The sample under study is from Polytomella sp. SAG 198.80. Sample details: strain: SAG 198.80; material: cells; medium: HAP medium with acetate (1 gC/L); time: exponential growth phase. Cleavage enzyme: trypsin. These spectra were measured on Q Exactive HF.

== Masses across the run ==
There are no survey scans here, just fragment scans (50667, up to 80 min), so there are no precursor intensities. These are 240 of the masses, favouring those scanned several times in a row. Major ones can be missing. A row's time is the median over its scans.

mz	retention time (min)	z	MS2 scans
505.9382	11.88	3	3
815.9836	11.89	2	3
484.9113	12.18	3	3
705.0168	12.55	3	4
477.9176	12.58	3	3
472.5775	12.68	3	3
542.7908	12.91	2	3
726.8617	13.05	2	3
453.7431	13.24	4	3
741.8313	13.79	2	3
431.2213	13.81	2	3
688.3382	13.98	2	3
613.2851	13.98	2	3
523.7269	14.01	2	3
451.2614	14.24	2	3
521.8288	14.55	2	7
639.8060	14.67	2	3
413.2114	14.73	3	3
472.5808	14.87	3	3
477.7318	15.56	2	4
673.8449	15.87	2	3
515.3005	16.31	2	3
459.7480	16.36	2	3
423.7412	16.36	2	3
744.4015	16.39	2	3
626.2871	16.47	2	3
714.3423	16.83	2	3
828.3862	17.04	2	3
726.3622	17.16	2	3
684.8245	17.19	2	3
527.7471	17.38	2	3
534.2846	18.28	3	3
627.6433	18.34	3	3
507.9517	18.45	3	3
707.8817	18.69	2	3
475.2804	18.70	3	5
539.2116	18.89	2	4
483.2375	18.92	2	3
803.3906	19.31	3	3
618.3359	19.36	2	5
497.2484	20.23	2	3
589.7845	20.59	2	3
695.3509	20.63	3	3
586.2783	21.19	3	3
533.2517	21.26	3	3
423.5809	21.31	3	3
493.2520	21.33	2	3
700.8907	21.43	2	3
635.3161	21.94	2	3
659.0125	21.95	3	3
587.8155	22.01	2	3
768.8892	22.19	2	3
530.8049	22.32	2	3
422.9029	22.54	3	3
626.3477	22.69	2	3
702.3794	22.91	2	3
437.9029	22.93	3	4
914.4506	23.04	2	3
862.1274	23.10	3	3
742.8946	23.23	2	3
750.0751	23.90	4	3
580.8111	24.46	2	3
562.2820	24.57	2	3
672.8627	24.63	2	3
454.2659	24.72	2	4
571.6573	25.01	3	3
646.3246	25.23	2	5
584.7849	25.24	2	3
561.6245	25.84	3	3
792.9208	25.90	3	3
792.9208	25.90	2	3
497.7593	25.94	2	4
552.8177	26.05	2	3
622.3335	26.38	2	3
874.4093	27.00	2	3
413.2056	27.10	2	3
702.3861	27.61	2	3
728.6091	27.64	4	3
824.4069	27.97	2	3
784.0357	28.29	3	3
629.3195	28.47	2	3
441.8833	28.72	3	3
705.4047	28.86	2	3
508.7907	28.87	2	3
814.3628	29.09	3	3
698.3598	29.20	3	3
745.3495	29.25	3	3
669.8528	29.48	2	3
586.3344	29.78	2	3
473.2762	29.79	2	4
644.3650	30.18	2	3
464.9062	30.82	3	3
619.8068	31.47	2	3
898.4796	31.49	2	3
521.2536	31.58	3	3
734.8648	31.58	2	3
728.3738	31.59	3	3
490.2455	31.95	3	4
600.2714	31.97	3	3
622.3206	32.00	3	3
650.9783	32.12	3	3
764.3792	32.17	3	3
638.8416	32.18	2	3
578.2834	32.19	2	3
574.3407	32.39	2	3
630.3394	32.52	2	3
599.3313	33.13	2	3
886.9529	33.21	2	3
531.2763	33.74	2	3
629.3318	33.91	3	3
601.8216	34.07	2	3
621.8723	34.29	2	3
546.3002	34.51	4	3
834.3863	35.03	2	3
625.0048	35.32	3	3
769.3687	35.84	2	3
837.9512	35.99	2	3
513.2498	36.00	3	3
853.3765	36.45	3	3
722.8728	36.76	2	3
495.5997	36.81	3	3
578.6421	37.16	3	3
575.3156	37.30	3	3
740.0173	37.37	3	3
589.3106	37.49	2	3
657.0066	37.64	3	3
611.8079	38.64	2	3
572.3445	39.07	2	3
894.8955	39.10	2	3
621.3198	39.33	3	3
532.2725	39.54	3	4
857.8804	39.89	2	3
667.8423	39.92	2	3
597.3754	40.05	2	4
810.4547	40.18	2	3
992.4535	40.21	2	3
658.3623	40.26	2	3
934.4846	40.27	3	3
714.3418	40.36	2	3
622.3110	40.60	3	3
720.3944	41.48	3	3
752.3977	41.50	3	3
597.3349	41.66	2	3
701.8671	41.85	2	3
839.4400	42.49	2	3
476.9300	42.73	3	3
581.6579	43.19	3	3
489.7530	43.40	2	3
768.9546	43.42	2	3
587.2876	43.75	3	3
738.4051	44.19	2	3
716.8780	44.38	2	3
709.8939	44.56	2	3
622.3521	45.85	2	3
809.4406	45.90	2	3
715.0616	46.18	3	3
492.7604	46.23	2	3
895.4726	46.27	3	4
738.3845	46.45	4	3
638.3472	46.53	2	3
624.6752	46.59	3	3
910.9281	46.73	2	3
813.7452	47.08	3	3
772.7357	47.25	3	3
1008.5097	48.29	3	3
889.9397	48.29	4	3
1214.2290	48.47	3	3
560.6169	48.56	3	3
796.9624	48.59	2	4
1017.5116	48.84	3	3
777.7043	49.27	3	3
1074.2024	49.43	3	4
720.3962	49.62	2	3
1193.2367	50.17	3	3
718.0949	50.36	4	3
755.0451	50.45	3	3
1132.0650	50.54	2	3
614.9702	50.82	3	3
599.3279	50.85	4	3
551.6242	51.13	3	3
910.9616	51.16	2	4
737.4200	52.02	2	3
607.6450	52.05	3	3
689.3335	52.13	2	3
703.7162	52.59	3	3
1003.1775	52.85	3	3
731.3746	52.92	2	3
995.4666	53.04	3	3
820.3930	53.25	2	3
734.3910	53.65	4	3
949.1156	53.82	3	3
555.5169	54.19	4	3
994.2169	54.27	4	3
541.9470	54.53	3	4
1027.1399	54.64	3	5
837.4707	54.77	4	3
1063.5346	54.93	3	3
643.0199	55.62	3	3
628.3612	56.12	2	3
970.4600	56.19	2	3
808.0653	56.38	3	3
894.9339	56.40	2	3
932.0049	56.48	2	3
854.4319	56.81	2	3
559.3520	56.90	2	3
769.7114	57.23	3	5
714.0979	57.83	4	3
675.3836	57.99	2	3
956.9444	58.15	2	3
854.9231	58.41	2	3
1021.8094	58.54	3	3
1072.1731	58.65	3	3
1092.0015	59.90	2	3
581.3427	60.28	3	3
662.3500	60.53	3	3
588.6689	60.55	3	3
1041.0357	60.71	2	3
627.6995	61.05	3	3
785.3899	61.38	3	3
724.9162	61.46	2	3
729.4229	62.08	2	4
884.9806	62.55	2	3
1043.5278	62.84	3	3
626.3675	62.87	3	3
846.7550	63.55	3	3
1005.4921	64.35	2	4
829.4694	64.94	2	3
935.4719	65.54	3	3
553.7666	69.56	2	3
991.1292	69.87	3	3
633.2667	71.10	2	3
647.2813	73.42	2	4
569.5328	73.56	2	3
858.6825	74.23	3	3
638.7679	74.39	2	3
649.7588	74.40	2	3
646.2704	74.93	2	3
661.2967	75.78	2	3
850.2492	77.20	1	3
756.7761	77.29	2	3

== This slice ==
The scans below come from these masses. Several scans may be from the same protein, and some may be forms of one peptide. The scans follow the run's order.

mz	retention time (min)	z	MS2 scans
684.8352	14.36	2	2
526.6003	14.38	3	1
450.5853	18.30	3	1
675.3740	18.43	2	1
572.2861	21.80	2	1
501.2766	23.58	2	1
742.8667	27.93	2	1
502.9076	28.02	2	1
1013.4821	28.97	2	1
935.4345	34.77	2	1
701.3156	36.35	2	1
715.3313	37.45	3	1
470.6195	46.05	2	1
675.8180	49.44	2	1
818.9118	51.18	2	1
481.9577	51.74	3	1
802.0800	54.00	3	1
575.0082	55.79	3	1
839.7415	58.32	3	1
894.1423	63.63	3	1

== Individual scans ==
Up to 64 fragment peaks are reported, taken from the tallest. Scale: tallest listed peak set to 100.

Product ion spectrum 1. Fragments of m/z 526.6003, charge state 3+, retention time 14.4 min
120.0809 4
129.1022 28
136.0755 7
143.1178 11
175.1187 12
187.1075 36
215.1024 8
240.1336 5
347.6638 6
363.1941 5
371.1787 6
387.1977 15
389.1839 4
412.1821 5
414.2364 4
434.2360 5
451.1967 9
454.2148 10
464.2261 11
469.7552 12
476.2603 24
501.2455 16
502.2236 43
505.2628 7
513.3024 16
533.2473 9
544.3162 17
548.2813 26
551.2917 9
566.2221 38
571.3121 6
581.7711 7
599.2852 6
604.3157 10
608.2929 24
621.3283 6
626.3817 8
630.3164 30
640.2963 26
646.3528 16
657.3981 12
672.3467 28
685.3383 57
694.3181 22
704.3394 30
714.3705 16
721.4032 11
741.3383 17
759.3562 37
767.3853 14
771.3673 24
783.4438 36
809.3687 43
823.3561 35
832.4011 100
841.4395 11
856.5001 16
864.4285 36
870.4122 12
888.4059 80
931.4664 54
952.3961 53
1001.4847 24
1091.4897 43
Fragment ions: 175.1187 = y1 +R, 451.1967 = y3 +M[Oxidation]E, 566.2221 = y4 +D, 694.3181 = y5 +K, 347.6638 = y5 2+, 823.3561 = y6 +E, 412.1821 = y6 2+, 952.3961 = y7 +E, 533.2473 = y8 2+ +L, 640.2963 = y10 2+ +DV, 704.3394 = y11 2+ +K, 414.2364 = b4, 513.3024 = b5 +V, 626.3817 = b6 +L, 387.1977 = y3-CH4SO, 502.2236 = y4-CH4SO, 630.3164 = y5-CH4SO, 888.4059 = y7-CH4SO, 1001.4847 = y8-CH4SO, 501.2455 = y8-CH4SO 2+, 608.2929 = y10-CH4SO 2+, 672.3467 = y11-CH4SO 2+, 143.1178 = a2, 505.2628 = parent-CH4SO 3+
Ranked matches:
  GLKDVLEEKDM[Oxidation]ER (99%)
Protein: Heat shock protein 90 (PPAR00522_LOCUS21961, A0A7S0YTP6, Polytomella parva)

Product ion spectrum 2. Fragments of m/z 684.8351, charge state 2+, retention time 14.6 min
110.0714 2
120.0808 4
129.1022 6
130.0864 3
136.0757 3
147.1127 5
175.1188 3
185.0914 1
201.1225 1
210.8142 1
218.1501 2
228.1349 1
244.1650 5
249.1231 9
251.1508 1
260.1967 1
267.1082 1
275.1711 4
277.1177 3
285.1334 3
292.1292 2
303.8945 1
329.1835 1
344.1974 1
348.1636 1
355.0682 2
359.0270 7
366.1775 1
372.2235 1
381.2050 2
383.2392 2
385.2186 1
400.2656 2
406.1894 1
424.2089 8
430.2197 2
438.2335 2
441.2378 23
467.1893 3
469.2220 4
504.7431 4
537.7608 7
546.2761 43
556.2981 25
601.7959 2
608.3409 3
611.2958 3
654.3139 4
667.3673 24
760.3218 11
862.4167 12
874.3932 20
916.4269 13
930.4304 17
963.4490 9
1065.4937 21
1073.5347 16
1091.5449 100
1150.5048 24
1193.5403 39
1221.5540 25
Fragment ions: 147.1127 = y1 +K, 218.1501 = y2 +A, 275.1711 = y3 +G, 438.2335 = y4 +Y, 608.3409 = y6 +LG, 1091.5449 = y10, 546.2761 = y10 2+, 277.1177 = b2 +FE, 760.3218 = b6, 930.4304 = b8 +LG, 1150.5048 = b10 +YG, 1221.5540 = b11 +A, 129.1022 = y1-H2O, 130.0864 = y1-NH3, 201.1225 = y2-NH3, 1073.5347 = y10-H2O, 537.7608 = y10-NH3 2+, 601.7959 = y11-H2O 2+, 249.1231 = a2, 292.1292 = internal YGA, 385.2186 = internal RDL, 120.0808 = imm F, 136.0757 = imm Y
Ranked matches:
  FEPDRDLGYGAK isolated at M+1 (99%)
Protein: ENTH domain-containing protein (PPAR00522_LOCUS11128, A0A7S0UXI3, Polytomella parva)

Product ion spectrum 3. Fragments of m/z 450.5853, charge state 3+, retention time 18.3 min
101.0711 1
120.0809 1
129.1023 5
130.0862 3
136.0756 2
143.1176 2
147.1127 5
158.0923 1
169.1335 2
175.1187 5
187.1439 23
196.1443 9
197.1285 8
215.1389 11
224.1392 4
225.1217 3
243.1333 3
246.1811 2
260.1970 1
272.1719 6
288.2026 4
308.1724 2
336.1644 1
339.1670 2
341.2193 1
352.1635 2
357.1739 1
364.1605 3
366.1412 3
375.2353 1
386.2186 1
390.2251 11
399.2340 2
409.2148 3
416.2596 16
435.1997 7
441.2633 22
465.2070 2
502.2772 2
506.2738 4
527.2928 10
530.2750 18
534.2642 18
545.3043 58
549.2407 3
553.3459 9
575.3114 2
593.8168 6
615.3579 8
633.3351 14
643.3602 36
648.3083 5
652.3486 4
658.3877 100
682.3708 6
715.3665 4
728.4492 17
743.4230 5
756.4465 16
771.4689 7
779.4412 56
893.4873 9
Fragment ions: 147.1127 = y1 +K, 246.1811 = y2 +V, 553.3459 = y5 +HAV, 779.4412 = y7 +PE, 390.2251 = y7 2+, 893.4873 = y8 +N, 215.1389 = b2 +TL, 129.1023 = y1-H2O, 130.0862 = y1-NH3, 197.1285 = b2-H2O, 187.1439 = a2, 308.1724 = internal HAV, 339.1670 = internal ELN-H2O, 357.1739 = internal ELN, 364.1605 = internal PEH, 435.1997 = internal PEHA, 534.2642 = internal PEHAV, 633.3351 = internal PEHAVV
Ranked matches:
  TLELNPEHAVVK (99%)
Protein: Heat shock protein 90 (PPAR00522_LOCUS21961, A0A7S0YTP6, Polytomella parva)

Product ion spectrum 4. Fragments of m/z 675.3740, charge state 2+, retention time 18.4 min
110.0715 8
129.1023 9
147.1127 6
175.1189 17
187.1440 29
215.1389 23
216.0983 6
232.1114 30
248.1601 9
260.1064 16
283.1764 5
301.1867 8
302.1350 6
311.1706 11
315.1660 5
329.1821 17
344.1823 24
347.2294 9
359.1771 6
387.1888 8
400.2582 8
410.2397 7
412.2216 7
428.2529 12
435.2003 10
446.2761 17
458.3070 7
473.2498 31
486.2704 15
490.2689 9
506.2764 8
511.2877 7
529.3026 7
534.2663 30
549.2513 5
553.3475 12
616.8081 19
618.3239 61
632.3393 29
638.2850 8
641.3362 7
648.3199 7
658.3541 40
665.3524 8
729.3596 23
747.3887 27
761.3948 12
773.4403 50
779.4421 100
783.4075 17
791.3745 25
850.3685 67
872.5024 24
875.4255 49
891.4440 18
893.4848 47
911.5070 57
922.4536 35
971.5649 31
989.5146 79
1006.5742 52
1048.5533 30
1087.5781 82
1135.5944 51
The same neutral mass as scan 3, at another charge and at about the same time. Recurring here: that scan's b2, y1, y5, y7 and y8.
Fragment ions: 147.1127 = y1 +K, 553.3475 = y5, 779.4421 = y7 +PE, 893.4848 = y8 +N, 1006.5742 = y9 +L, 215.1389 = b2 +TL, 344.1823 = b3 +E, 129.1023 = y1-H2O, 187.1440 = a2, 435.2003 = internal PEHA, 534.2663 = internal PEHAV, 110.0715 = imm H
Ranked matches:
  TLELNPEHAVVK (99%)
Protein: Heat shock protein 90 (PPAR00522_LOCUS21961, A0A7S0YTP6, Polytomella parva)
Probable co-eluting peptide: C[Carbamidomethyl]VVIEQPYGGPK (2+), giving 260.1064 = b2, 301.1867 = y3, 359.1771 = b3, 618.3239 = y6, 729.3596 = b6, 875.4255 = y8, 1087.5781 = y10

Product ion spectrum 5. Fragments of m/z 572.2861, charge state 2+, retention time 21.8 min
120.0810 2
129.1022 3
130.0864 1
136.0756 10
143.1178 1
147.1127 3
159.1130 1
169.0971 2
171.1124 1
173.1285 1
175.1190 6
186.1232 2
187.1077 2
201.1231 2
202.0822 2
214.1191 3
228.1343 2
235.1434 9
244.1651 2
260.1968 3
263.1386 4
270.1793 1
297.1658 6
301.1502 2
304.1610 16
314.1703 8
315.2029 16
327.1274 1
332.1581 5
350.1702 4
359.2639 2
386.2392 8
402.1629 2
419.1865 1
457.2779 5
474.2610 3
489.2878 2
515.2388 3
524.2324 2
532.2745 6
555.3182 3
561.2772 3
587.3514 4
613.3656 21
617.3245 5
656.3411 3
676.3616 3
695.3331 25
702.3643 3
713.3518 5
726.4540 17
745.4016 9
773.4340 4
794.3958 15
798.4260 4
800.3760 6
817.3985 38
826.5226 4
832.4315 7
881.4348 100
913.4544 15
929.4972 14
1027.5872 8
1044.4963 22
Fragment ions: 175.1190 = y1 +R, 304.1610 = y2 +E, 419.1865 = y3 +D, 532.2745 = y4 +L, 695.3331 = y5 +Y, 794.3958 = y6 +V, 881.4348 = y7 +S, 1044.4963 = y8 +Y, 263.1386 = b2 +VY, 350.1702 = b3 +S, 402.1629 = y3-NH3, 332.1581 = b3-H2O, 235.1434 = a2, 159.1130 = internal SV-CO, 169.0971 = internal SV-H2O, 187.1077 = internal SV, 136.0756 = imm Y
Ranked matches:
  VYSVYLDER (99%)
Protein: ENTH domain-containing protein (PPAR00522_LOCUS11128, A0A7S0UXI3, Polytomella parva)

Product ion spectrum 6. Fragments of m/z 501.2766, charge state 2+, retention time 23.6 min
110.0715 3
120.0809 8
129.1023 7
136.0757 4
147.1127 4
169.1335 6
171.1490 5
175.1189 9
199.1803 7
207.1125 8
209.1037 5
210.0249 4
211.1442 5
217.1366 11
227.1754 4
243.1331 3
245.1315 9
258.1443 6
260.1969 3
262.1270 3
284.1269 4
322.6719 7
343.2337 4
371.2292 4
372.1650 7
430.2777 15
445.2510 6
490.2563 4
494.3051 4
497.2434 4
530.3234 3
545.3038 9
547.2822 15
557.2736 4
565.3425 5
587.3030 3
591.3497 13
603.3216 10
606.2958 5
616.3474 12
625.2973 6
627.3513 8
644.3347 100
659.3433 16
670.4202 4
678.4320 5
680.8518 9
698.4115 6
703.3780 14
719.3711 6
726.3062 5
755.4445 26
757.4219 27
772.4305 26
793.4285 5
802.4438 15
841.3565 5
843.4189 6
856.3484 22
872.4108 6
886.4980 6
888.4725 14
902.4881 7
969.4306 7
Fragment ions: 175.1189 = y1 +R, 490.2563 = y4 +EVS, 547.2822 = y5 +G, 644.3347 = y6 +P, 322.6719 = y6 2+, 757.4219 = y7 +L, 245.1315 = b2 +LM, 217.1366 = a2
Ranked matches:
  LMLPGEVSR (99%)
Protein: peptidylprolyl isomerase (PPAR00522_LOCUS989, A0A7S0Y9R4, Polytomella parva)

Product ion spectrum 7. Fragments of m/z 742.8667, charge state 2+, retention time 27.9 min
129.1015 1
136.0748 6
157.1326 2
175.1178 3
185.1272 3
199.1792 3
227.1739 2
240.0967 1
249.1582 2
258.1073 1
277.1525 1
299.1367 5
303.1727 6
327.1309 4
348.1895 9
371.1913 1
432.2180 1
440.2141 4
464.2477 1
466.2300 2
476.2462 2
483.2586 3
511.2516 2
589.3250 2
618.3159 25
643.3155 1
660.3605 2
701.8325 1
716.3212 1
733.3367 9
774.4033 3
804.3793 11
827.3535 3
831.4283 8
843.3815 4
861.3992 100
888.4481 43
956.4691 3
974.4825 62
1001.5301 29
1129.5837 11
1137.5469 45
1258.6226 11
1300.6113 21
Fragment ions: 175.1178 = y1 +R, 303.1727 = y3 +GA, 432.2180 = y4 +E, 618.3159 = y6 +SV, 733.3367 = y7 +D, 804.3793 = y8 +A, 861.3992 = y9 +G, 974.4825 = y10 +L, 1137.5469 = y11 +Y, 1300.6113 = y12 +Y, 185.1272 = b2 +AI, 348.1895 = b3 +Y, 511.2516 = b4 +Y, 716.3212 = y7-NH3, 956.4691 = y10-H2O, 157.1326 = a2, 483.2586 = a4, 240.0967 = internal EGA-H2O, 249.1582 = internal IY-CO, 258.1073 = internal EGA, 277.1525 = internal IY, 299.1367 = internal YY-CO, 327.1309 = internal YY, 440.2141 = internal IYY, 136.0748 = imm Y
Ranked matches:
  AIYYLGADSVEGAR (99%)
Protein: Heat shock protein 90 (PPAR00522_LOCUS21961, A0A7S0YTP6, Polytomella parva)

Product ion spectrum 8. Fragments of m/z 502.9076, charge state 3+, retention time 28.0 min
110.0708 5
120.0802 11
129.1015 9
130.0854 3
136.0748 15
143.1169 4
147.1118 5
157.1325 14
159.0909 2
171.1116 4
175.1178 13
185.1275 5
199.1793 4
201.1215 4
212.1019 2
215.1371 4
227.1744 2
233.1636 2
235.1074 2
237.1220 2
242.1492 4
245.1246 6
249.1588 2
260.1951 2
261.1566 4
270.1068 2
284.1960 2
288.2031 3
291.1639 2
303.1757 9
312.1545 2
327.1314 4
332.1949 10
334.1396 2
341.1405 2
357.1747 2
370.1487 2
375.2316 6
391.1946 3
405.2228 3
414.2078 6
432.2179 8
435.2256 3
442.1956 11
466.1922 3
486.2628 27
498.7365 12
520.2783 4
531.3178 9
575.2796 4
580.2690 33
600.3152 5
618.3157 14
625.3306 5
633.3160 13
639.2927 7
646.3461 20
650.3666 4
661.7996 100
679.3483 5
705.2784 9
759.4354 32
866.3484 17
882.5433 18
Relative to scan 7, this peptide measures about 21.98 Da heavier. Shared peaks include scan 7's b2, y1, y3, y4 and y6.
Fragment ions: 175.1178 = y1 +R, 303.1757 = y3 +GA, 432.2179 = y4 +E, 618.3157 = y6 +SV, 442.1956 = y9 2+ +GAD[Cation:Na], 498.7365 = y10 2+ +L, 580.2690 = y11 2+ +Y, 661.7996 = y12 2+ +Y, 185.1275 = b2 +AI, 414.2078 = y4-H2O, 157.1325 = a2, 143.1169 = internal LG-CO, 171.1116 = internal LG, 242.1492 = internal LGA, 327.1314 = internal YY, 357.1747 = internal VEGA, 136.0748 = imm Y
Ranked matches:
  AIYYLGADSVEGAR + a sodium ion in place of a proton (+21.982 Da) (site open) (90%)
Protein: Heat shock protein 90 (PPAR00522_LOCUS21961, A0A7S0YTP6, Polytomella parva)

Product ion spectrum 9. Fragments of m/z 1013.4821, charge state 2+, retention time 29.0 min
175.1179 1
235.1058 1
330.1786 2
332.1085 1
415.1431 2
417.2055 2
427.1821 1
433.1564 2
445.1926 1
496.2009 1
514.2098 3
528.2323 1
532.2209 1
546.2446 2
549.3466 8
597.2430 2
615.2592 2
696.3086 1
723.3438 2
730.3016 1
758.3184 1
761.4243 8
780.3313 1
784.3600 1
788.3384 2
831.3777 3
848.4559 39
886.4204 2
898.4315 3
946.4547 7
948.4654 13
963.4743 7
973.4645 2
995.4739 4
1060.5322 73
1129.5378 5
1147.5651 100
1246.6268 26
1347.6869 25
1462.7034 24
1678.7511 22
Fragment ions: 175.1179 = y1 +R, 549.3466 = y4 +FVK, 761.4243 = y6 +PD, 848.4559 = y7 +S, 963.4743 = y8 +D, 1060.5322 = y9 +P, 1147.5651 = y10 +S, 1246.6268 = y11 +V, 1347.6869 = y12 +T, 1462.7034 = y13 +D, 235.1058 = b2 +FS, 780.3313 = b7, 946.4547 = y8-NH3, 723.3438 = y13-NH3 2+, 831.3777 = y15-NH3 2+, 330.1786 = b3-H2O, 417.2055 = b4-H2O, 332.1085 = internal SED, 415.1431 = internal DSPD, 433.1564 = internal SEDT, 445.1926 = internal ISED
Ranked matches:
  FSISEDTVSPDSPDFVKR (99%)
Protein: Heat shock protein 90 (PPAR00522_LOCUS21961, A0A7S0YTP6, Polytomella parva)

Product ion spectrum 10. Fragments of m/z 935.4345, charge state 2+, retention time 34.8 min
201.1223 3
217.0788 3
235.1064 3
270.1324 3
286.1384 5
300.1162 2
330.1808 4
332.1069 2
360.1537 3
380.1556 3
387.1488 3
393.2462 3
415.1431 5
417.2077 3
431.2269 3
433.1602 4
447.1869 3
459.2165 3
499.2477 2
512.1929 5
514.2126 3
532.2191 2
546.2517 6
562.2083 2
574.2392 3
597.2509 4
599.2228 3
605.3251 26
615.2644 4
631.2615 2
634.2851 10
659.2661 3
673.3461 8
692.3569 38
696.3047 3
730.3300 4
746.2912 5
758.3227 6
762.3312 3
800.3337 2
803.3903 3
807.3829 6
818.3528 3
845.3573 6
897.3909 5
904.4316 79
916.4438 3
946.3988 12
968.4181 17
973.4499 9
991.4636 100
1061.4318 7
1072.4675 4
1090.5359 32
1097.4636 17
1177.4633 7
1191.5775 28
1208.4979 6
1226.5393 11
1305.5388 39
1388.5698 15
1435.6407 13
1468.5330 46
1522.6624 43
Against scan 9, the neutral mass is about 156.10 Da lighter. Recurring here: that scan's b2. Shifted by that mass: that scan's y4 to 393.2462 (y3 here), y6 to 605.3251 (y5 here), y7 to 692.3569 (y6 here), y8 to 807.3829 (y7 here), y9 to 904.4316 (y8 here).
Fragment ions: 393.2462 = y3 +FVK, 605.3251 = y5 +PD, 692.3569 = y6 +S, 807.3829 = y7 +D, 904.4316 = y8 +P, 991.4636 = y9 +S, 1090.5359 = y10 +V, 1191.5775 = y11 +T, 1435.6407 = y13 +ED, 1522.6624 = y14 +S, 235.1064 = b2 +FS, 973.4499 = y9-H2O, 330.1808 = b3-H2O, 417.2077 = b4-H2O, 546.2517 = b5-H2O, 762.3312 = b7-H2O, 201.1223 = internal SI, 217.0788 = internal SE, 300.1162 = internal SPD, 332.1069 = internal SED, 360.1537 = internal PDF, 387.1488 = internal SPDS, 415.1431 = internal DSPD, 447.1869 = internal SPDF, 459.2165 = internal PDFV, 512.1929 = internal PDSPD, 659.2661 = internal PDSPDF
Ranked matches:
  FSISEDTVSPDSPDFVK (99%)
Protein: Heat shock protein 90 (PPAR00522_LOCUS21961, A0A7S0YTP6, Polytomella parva)

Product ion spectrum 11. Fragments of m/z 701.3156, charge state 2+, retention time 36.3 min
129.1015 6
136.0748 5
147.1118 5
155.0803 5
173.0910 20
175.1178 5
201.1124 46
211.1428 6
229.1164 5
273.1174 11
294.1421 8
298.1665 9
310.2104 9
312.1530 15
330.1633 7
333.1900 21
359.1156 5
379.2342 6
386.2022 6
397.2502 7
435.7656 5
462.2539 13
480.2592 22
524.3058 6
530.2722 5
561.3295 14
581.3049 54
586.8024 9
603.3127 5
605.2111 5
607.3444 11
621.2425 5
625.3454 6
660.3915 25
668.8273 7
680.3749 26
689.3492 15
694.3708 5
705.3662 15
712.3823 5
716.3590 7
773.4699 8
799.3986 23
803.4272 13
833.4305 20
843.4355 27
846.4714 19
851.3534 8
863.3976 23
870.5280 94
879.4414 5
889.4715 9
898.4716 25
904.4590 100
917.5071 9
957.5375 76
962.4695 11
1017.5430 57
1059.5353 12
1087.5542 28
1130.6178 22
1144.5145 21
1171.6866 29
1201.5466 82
Fragment ions: 147.1118 = y1 +K, 333.1900 = y2 +W, 480.2592 = y3 +F, 581.3049 = y4 +T, 680.3749 = y5 +V, 843.4355 = y6 +Y, 1144.5145 = y9 +GED, 1201.5466 = y10 +G, 129.1015 = y1-H2O, 173.0910 = a2, 359.1156 = internal GGED, 136.0748 = imm Y
Ranked matches:
  AEGGEDYVTFWK (99%)
Protein: Heat shock protein 90 (PPAR00522_LOCUS21961, A0A7S0YTP6, Polytomella parva)

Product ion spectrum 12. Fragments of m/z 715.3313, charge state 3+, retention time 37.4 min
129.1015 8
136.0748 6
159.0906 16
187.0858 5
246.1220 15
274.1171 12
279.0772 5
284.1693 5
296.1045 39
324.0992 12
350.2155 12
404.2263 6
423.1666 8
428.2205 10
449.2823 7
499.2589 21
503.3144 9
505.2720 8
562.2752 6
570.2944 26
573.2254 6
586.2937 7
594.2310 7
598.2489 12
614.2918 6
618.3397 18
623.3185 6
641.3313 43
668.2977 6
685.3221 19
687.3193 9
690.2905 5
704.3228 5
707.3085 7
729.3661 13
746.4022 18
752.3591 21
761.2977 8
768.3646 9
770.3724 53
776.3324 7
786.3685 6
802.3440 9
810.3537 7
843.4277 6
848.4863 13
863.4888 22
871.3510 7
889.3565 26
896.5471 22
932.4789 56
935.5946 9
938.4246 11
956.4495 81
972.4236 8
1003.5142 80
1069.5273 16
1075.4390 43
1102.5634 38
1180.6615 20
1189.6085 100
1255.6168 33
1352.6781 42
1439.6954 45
Fragment ions: 284.1693 = y2 +HK, 428.2205 = y4 +GS, 499.2589 = y5 +A, 570.2944 = y6 +A, 641.3313 = y7 +A, 770.3724 = y8 +E, 956.4495 = y9 +W, 1069.5273 = y10 +L, 1255.6168 = y11 +W, 274.1171 = b2 +SW, 761.2977 = b6, 889.3565 = b7 +Q, 1075.4390 = b8 +W, 129.1015 = y1-H2O, 623.3185 = y7-H2O, 752.3591 = y8-H2O, 871.3510 = b7-H2O, 246.1220 = a2, 159.0906 = imm W
Ranked matches:
  SWEDDKQWLWEAAAGSHK (99%)
Protein: Heat shock protein 90 (PPAR00522_LOCUS21961, A0A7S0YTP6, Polytomella parva)

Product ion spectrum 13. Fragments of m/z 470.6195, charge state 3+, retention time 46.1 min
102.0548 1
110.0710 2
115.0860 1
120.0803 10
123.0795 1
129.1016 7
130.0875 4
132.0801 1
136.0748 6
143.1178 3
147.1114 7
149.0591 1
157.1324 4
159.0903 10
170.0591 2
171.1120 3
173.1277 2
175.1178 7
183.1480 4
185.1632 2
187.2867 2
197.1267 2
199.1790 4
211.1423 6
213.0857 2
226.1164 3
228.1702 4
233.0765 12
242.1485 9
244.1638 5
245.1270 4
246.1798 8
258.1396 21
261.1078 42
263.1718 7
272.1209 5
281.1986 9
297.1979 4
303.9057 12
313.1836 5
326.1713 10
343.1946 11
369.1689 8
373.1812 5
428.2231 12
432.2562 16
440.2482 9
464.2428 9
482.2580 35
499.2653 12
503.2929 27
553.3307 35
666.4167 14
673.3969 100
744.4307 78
Fragment ions: 147.1114 = y1 +K, 246.1798 = y2 +V, 432.2562 = y3 +W, 503.2929 = y4 +A, 673.3969 = y6 +GL, 744.4307 = y7 +A, 228.1702 = b2 +VK, 343.1946 = b3 +D, 440.2482 = b4 +P, 553.3307 = b5 +L, 666.4167 = b6 +L, 129.1016 = y1-H2O, 130.0875 = y1-NH3, 211.1423 = b2-NH3, 326.1713 = b3-NH3, 143.1178 = internal GL-CO, 171.1120 = internal GL, 213.0857 = internal DP, 242.1485 = internal LAG, 313.1836 = internal AGLA, 428.2231 = internal GLAW, 159.0903 = imm W
Ranked matches:
  VKDPLLAGLAWVK (99%)
Protein: ER lumen protein-retaining receptor (PPAR00522_LOCUS1781, A0A7S0YA94, Polytomella parva)

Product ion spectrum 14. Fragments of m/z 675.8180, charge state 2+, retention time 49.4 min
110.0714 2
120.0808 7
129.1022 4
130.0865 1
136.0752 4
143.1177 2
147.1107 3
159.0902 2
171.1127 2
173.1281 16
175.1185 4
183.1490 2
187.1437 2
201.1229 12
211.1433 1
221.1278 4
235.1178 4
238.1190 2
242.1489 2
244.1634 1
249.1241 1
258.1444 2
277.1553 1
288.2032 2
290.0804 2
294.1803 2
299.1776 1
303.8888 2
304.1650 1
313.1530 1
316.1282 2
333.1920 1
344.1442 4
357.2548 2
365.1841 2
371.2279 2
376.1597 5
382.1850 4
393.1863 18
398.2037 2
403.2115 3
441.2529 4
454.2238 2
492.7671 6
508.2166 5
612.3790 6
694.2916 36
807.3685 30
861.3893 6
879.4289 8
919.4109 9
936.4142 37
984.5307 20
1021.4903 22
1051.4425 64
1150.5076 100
Fragment ions: 175.1185 = y1 +R, 393.1863 = y2 +W[Dioxidation], 508.2166 = y3 +D, 694.2916 = y4 +W, 807.3685 = y5 +I, 936.4142 = y6 +E, 1051.4425 = y7 +D, 1150.5076 = y8 +V, 201.1229 = b2 +TV, 376.1597 = y2-NH3, 173.1281 = a2, 344.1442 = internal VDE, 159.0902 = imm W
Ranked matches:
  TVVDEIWDW[Dioxidation]R (90%)
Protein: Heat shock protein 90 (PPAR00522_LOCUS21961, A0A7S0YTP6, Polytomella parva)

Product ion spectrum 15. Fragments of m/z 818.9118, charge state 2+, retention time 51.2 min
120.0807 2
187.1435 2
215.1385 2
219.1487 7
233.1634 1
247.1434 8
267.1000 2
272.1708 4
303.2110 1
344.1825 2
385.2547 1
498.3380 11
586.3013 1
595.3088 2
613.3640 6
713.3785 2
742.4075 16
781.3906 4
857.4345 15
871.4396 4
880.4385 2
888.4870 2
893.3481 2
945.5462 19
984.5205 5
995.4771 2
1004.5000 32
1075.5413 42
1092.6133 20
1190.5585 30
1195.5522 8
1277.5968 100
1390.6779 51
Fragment ions: 272.1708 = y2 +PR, 385.2547 = y3 +L, 498.3380 = y4 +L, 613.3640 = y5 +D, 742.4075 = y6 +E, 857.4345 = y7 +D, 1004.5000 = y8 +F, 1075.5413 = y9 +A, 1190.5585 = y10 +D, 1277.5968 = y11 +S, 1390.6779 = y12 +I, 247.1434 = b2 +VF, 219.1487 = a2, 120.0807 = imm F
Ranked matches:
  VFISDAFDEDLLPR (99%)
Protein: Heat shock protein 90 (PPAR00522_LOCUS21961, A0A7S0YTP6, Polytomella parva)
Probable co-eluting peptide: TLEVAEDVWAETFK (2+), giving 215.1385 = b2, 344.1825 = b3, 595.3088 = y5, 781.3906 = y6, 995.4771 = y8, 1195.5522 = y10

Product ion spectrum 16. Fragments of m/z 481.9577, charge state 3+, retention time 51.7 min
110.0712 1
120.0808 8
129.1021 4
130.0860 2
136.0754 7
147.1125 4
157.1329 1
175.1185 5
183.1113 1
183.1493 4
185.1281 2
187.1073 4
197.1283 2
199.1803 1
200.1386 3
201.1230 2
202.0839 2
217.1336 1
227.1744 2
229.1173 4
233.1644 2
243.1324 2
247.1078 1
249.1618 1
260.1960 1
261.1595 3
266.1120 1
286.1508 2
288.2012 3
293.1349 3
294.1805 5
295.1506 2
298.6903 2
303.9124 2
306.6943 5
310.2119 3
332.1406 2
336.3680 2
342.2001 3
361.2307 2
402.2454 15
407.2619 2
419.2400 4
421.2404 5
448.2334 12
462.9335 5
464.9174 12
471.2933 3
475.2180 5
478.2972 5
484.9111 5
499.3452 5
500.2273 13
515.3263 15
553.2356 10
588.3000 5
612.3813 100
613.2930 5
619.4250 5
Fragment ions: 175.1185 = y1 +R, 402.2454 = y3 +VQ, 515.3263 = y4 +I, 612.3813 = y5 +P, 306.6943 = y5 2+, 229.1173 = b2 +VE, 342.2001 = b3 +L, 286.1508 = y2-NH3, 201.1230 = a2, 199.1803 = internal LL-CO, 227.1744 = internal LL, 243.1324 = internal EL, 310.2119 = internal PIV, 136.0754 = imm Y
Ranked matches:
  VELLTYLPIVQR (98%)
Protein: ENTH domain-containing protein (PPAR00522_LOCUS11128, A0A7S0UXI3, Polytomella parva)

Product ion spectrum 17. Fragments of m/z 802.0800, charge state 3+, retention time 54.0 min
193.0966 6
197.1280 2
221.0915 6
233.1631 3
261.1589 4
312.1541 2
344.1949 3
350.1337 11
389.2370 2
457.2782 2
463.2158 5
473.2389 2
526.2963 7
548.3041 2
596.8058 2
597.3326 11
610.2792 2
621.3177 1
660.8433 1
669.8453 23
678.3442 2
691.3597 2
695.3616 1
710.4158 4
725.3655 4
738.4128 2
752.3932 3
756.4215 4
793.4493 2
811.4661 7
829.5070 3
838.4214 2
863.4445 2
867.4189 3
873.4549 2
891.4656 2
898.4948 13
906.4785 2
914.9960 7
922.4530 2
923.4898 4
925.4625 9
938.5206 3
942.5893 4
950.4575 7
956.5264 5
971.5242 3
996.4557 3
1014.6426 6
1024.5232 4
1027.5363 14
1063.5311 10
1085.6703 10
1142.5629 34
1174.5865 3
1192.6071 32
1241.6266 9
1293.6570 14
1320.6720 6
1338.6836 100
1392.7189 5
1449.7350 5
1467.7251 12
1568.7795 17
Fragment ions: 389.2370 = y3 +LEK, 526.2963 = y4 +H, 597.3326 = y5 +A, 710.4158 = y6 +I, 811.4661 = y7 +T, 898.4948 = y8 +S, 1027.5363 = y9 +E, 1142.5629 = y10 +D, 1241.6266 = y11 +V, 621.3177 = y11 2+, 1338.6836 = y12 +P, 669.8453 = y12 2+, 1467.7251 = y13 +E, 1568.7795 = y14 +T, 221.0915 = b2 +GY, 350.1337 = b3 +E, 463.2158 = b4 +I, 793.4493 = y7-H2O, 1320.6720 = y12-H2O, 660.8433 = y12-H2O 2+, 725.3655 = y13-H2O 2+, 193.0966 = a2, 197.1280 = internal PV, 233.1631 = internal LF-CO, 261.1589 = internal LF, 312.1541 = internal PVD
Ranked matches:
  GYEILFLTEPVDESTIAHLEK (99%)
Protein: Heat shock protein 90 (PPAR00522_LOCUS21961, A0A7S0YTP6, Polytomella parva)

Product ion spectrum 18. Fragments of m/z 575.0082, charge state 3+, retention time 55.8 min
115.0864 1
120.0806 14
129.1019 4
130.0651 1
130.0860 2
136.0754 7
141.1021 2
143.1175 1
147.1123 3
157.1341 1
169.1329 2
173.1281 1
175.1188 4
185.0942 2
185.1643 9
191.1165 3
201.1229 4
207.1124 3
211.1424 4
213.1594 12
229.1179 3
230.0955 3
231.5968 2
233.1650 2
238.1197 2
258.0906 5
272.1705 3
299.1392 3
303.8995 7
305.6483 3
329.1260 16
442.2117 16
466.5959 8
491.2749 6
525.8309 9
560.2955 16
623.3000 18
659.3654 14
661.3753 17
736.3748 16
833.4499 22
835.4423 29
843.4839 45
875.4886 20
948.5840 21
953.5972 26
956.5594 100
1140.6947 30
Fragment ions: 175.1188 = y1 +R, 272.1705 = y2 +P, 560.2955 = y4 +C[Carbamidomethyl]K, 659.3654 = y5 +V, 843.4839 = y7 +AI, 956.5594 = y8 +L, 1140.6947 = y10 +AI, 466.5959 = y12 3+ +PC[Carbamidomethyl], 213.1594 = b2 +VL, 185.1643 = a2, 211.1424 = internal IP, 230.0955 = internal PC[Carbamidomethyl]-CO, 258.0906 = internal PC[Carbamidomethyl], 329.1260 = internal PC[Carbamidomethyl]A, 442.2117 = internal IPC[Carbamidomethyl]A
Ranked matches:
  VLIPC[Carbamidomethyl]AILAIVC[Carbamidomethyl]KPR (99%)
Protein: ER lumen protein-retaining receptor (PPAR00522_LOCUS1781, A0A7S0YA94, Polytomella parva)

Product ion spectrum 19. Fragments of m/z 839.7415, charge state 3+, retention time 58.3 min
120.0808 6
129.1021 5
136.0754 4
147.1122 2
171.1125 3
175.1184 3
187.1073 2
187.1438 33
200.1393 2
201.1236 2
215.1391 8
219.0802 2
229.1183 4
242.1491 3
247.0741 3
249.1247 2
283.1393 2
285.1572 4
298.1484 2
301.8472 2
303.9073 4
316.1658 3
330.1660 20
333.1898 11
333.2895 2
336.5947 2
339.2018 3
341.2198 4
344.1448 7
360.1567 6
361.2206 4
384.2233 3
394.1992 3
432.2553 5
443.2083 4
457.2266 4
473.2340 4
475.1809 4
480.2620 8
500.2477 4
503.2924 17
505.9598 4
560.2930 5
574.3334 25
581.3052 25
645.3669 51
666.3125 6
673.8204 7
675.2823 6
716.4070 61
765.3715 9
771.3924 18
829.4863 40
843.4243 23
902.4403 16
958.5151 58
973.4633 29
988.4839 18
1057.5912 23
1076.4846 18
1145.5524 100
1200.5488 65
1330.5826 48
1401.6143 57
Against scan 11, the neutral mass is about 1115.59 Da heavier. The peaks in common include that scan's y1, y2, y3, y4 and y6.
Fragment ions: 147.1122 = y1 +K, 333.1898 = y2 +W, 480.2620 = y3 +F, 581.3052 = y4 +T, 843.4243 = y6 +YV, 1330.5826 = y11, 1401.6143 = y12 +A, 765.3715 = y13 2+ +K, 215.1391 = b2 +TL, 330.1660 = b3 +D, 988.4839 = b9, 129.1021 = y1-H2O, 316.1658 = y2-NH3, 187.1438 = a2, 344.1448 = internal LDD, 360.1567 = internal LDM, 457.2266 = internal LDDL, 475.1809 = internal DMLD, 120.0808 = imm F, 136.0754 = imm Y
Ranked matches:
  TLDMLDDLAKAEGGEDYVTFWK (90%)
Protein: Heat shock protein 90 (PPAR00522_LOCUS21961, A0A7S0YTP6, Polytomella parva)
Probable co-eluting peptide: VAAAAAGEGEKEDFLVELAAAAASVR (3+), giving 171.1125 = b2, 175.1184 = y1, 242.1491 = b3, 361.2206 = y3, 384.2233 = b5, 432.2553 = y4, 503.2924 = y5, 645.3669 = y7, 716.4070 = y8, 829.4863 = y9, 1057.5912 = y11

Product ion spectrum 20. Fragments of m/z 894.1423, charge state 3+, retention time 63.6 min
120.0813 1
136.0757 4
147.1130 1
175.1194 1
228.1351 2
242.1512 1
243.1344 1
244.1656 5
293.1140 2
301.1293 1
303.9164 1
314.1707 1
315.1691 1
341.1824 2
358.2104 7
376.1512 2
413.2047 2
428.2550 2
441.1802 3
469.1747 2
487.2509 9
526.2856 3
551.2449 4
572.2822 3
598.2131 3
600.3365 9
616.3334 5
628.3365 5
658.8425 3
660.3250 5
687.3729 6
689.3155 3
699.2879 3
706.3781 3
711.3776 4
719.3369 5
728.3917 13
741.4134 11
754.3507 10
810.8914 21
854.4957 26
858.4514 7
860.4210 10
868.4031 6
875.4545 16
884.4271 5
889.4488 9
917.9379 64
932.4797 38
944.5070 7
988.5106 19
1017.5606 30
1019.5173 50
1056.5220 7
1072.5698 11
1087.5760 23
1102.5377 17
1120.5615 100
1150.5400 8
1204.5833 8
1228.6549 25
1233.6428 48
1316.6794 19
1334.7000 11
Fragment ions: 147.1130 = y1 +K, 244.1656 = y2 +P, 358.2104 = y3 +N, 487.2509 = y4 +E, 600.3365 = y5 +L, 728.3917 = y6 +Q, 875.4545 = y7 +F, 932.4797 = y8 +G, 1019.5173 = y9 +S, 1120.5615 = y10 +T, 1233.6428 = y11 +I, 315.1691 = b3 +AKD, 428.2550 = b4 +L, 628.3365 = b6 +AE, 741.4134 = b7 +L, 854.4957 = b8 +L, 1017.5606 = b9 +Y, 1334.7000 = b12 +ETS, 341.1824 = y3-NH3, 711.3776 = y6-NH3, 858.4514 = y7-NH3, 1102.5377 = y10-H2O, 1316.6794 = b12-H2O, 658.8425 = b12-H2O 2+, 242.1512 = internal QL, 243.1344 = internal EL, 293.1140 = internal YE, 314.1707 = internal LAE, 120.0813 = imm F, 136.0757 = imm Y
Ranked matches:
  AKDLAELLYETSLITSGFQLENPK (99%)
Protein: Heat shock protein 90 (PPAR00522_LOCUS21961, A0A7S0YTP6, Polytomella parva)

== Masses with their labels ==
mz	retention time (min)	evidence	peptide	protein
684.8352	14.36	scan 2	FEPDRDLGYGAK isolated at M+1	ENTH domain-containing protein (A0A7S0UXI3)
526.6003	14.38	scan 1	GLKDVLEEKDM[Oxidation]ER	Heat shock protein 90 (A0A7S0YTP6)
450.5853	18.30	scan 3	TLELNPEHAVVK	Heat shock protein 90 (A0A7S0YTP6)
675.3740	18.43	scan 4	TLELNPEHAVVK	Heat shock protein 90 (A0A7S0YTP6)
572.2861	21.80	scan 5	VYSVYLDER	ENTH domain-containing protein (A0A7S0UXI3)
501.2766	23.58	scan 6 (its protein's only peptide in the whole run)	LMLPGEVSR	peptidylprolyl isomerase (A0A7S0Y9R4) (rests on one peptide)
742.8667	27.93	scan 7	AIYYLGADSVEGAR	Heat shock protein 90 (A0A7S0YTP6)
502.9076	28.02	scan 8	AIYYLGADSVEGAR with a sodium ion in place of a proton (+21.982 Da) (unlocalised)	Heat shock protein 90 (A0A7S0YTP6)
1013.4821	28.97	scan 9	FSISEDTVSPDSPDFVKR	Heat shock protein 90 (A0A7S0YTP6)
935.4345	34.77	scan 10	FSISEDTVSPDSPDFVK	Heat shock protein 90 (A0A7S0YTP6)
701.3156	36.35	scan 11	AEGGEDYVTFWK	Heat shock protein 90 (A0A7S0YTP6)
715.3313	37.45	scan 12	SWEDDKQWLWEAAAGSHK	Heat shock protein 90 (A0A7S0YTP6)
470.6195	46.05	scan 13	VKDPLLAGLAWVK	ER lumen protein-retaining receptor (A0A7S0YA94)
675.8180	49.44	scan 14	TVVDEIWDW[Dioxidation]R	Heat shock protein 90 (A0A7S0YTP6)
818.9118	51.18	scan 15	VFISDAFDEDLLPR	Heat shock protein 90 (A0A7S0YTP6)
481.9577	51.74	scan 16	VELLTYLPIVQR	ENTH domain-containing protein (A0A7S0UXI3)
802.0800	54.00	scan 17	GYEILFLTEPVDESTIAHLEK	Heat shock protein 90 (A0A7S0YTP6)
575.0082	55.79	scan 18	VLIPC[Carbamidomethyl]AILAIVC[Carbamidomethyl]KPR	ER lumen protein-retaining receptor (A0A7S0YA94)
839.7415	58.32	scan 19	TLDMLDDLAKAEGGEDYVTFWK	Heat shock protein 90 (A0A7S0YTP6)
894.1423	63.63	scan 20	AKDLAELLYETSLITSGFQLENPK	Heat shock protein 90 (A0A7S0YTP6)

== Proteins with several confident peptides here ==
- Scans 1, 3, 4, 7, 8, 9, 10, 11, 12, 14, 15, 17, 19 and 20: 12 peptides of Heat shock protein 90 (PPAR00522_LOCUS21961, A0A7S0YTP6, Polytomella parva). These scans cover residues 52-87, 168-177, 256-269, 309-330, 399-412, 424-444 and 539-587 of its 613 residues.
- Scans 2, 5 and 16: 3 peptides of ENTH domain-containing protein (PPAR00522_LOCUS11128, A0A7S0UXI3, Polytomella parva). These scans cover residues 145-153, 162-173 and 187-198 of its 424 residues.
- Scans 13 and 18: 2 peptides of ER lumen protein-retaining receptor (PPAR00522_LOCUS1781, A0A7S0YA94, Polytomella parva). These scans cover residues 10-22 and 149-163 of its 280 residues.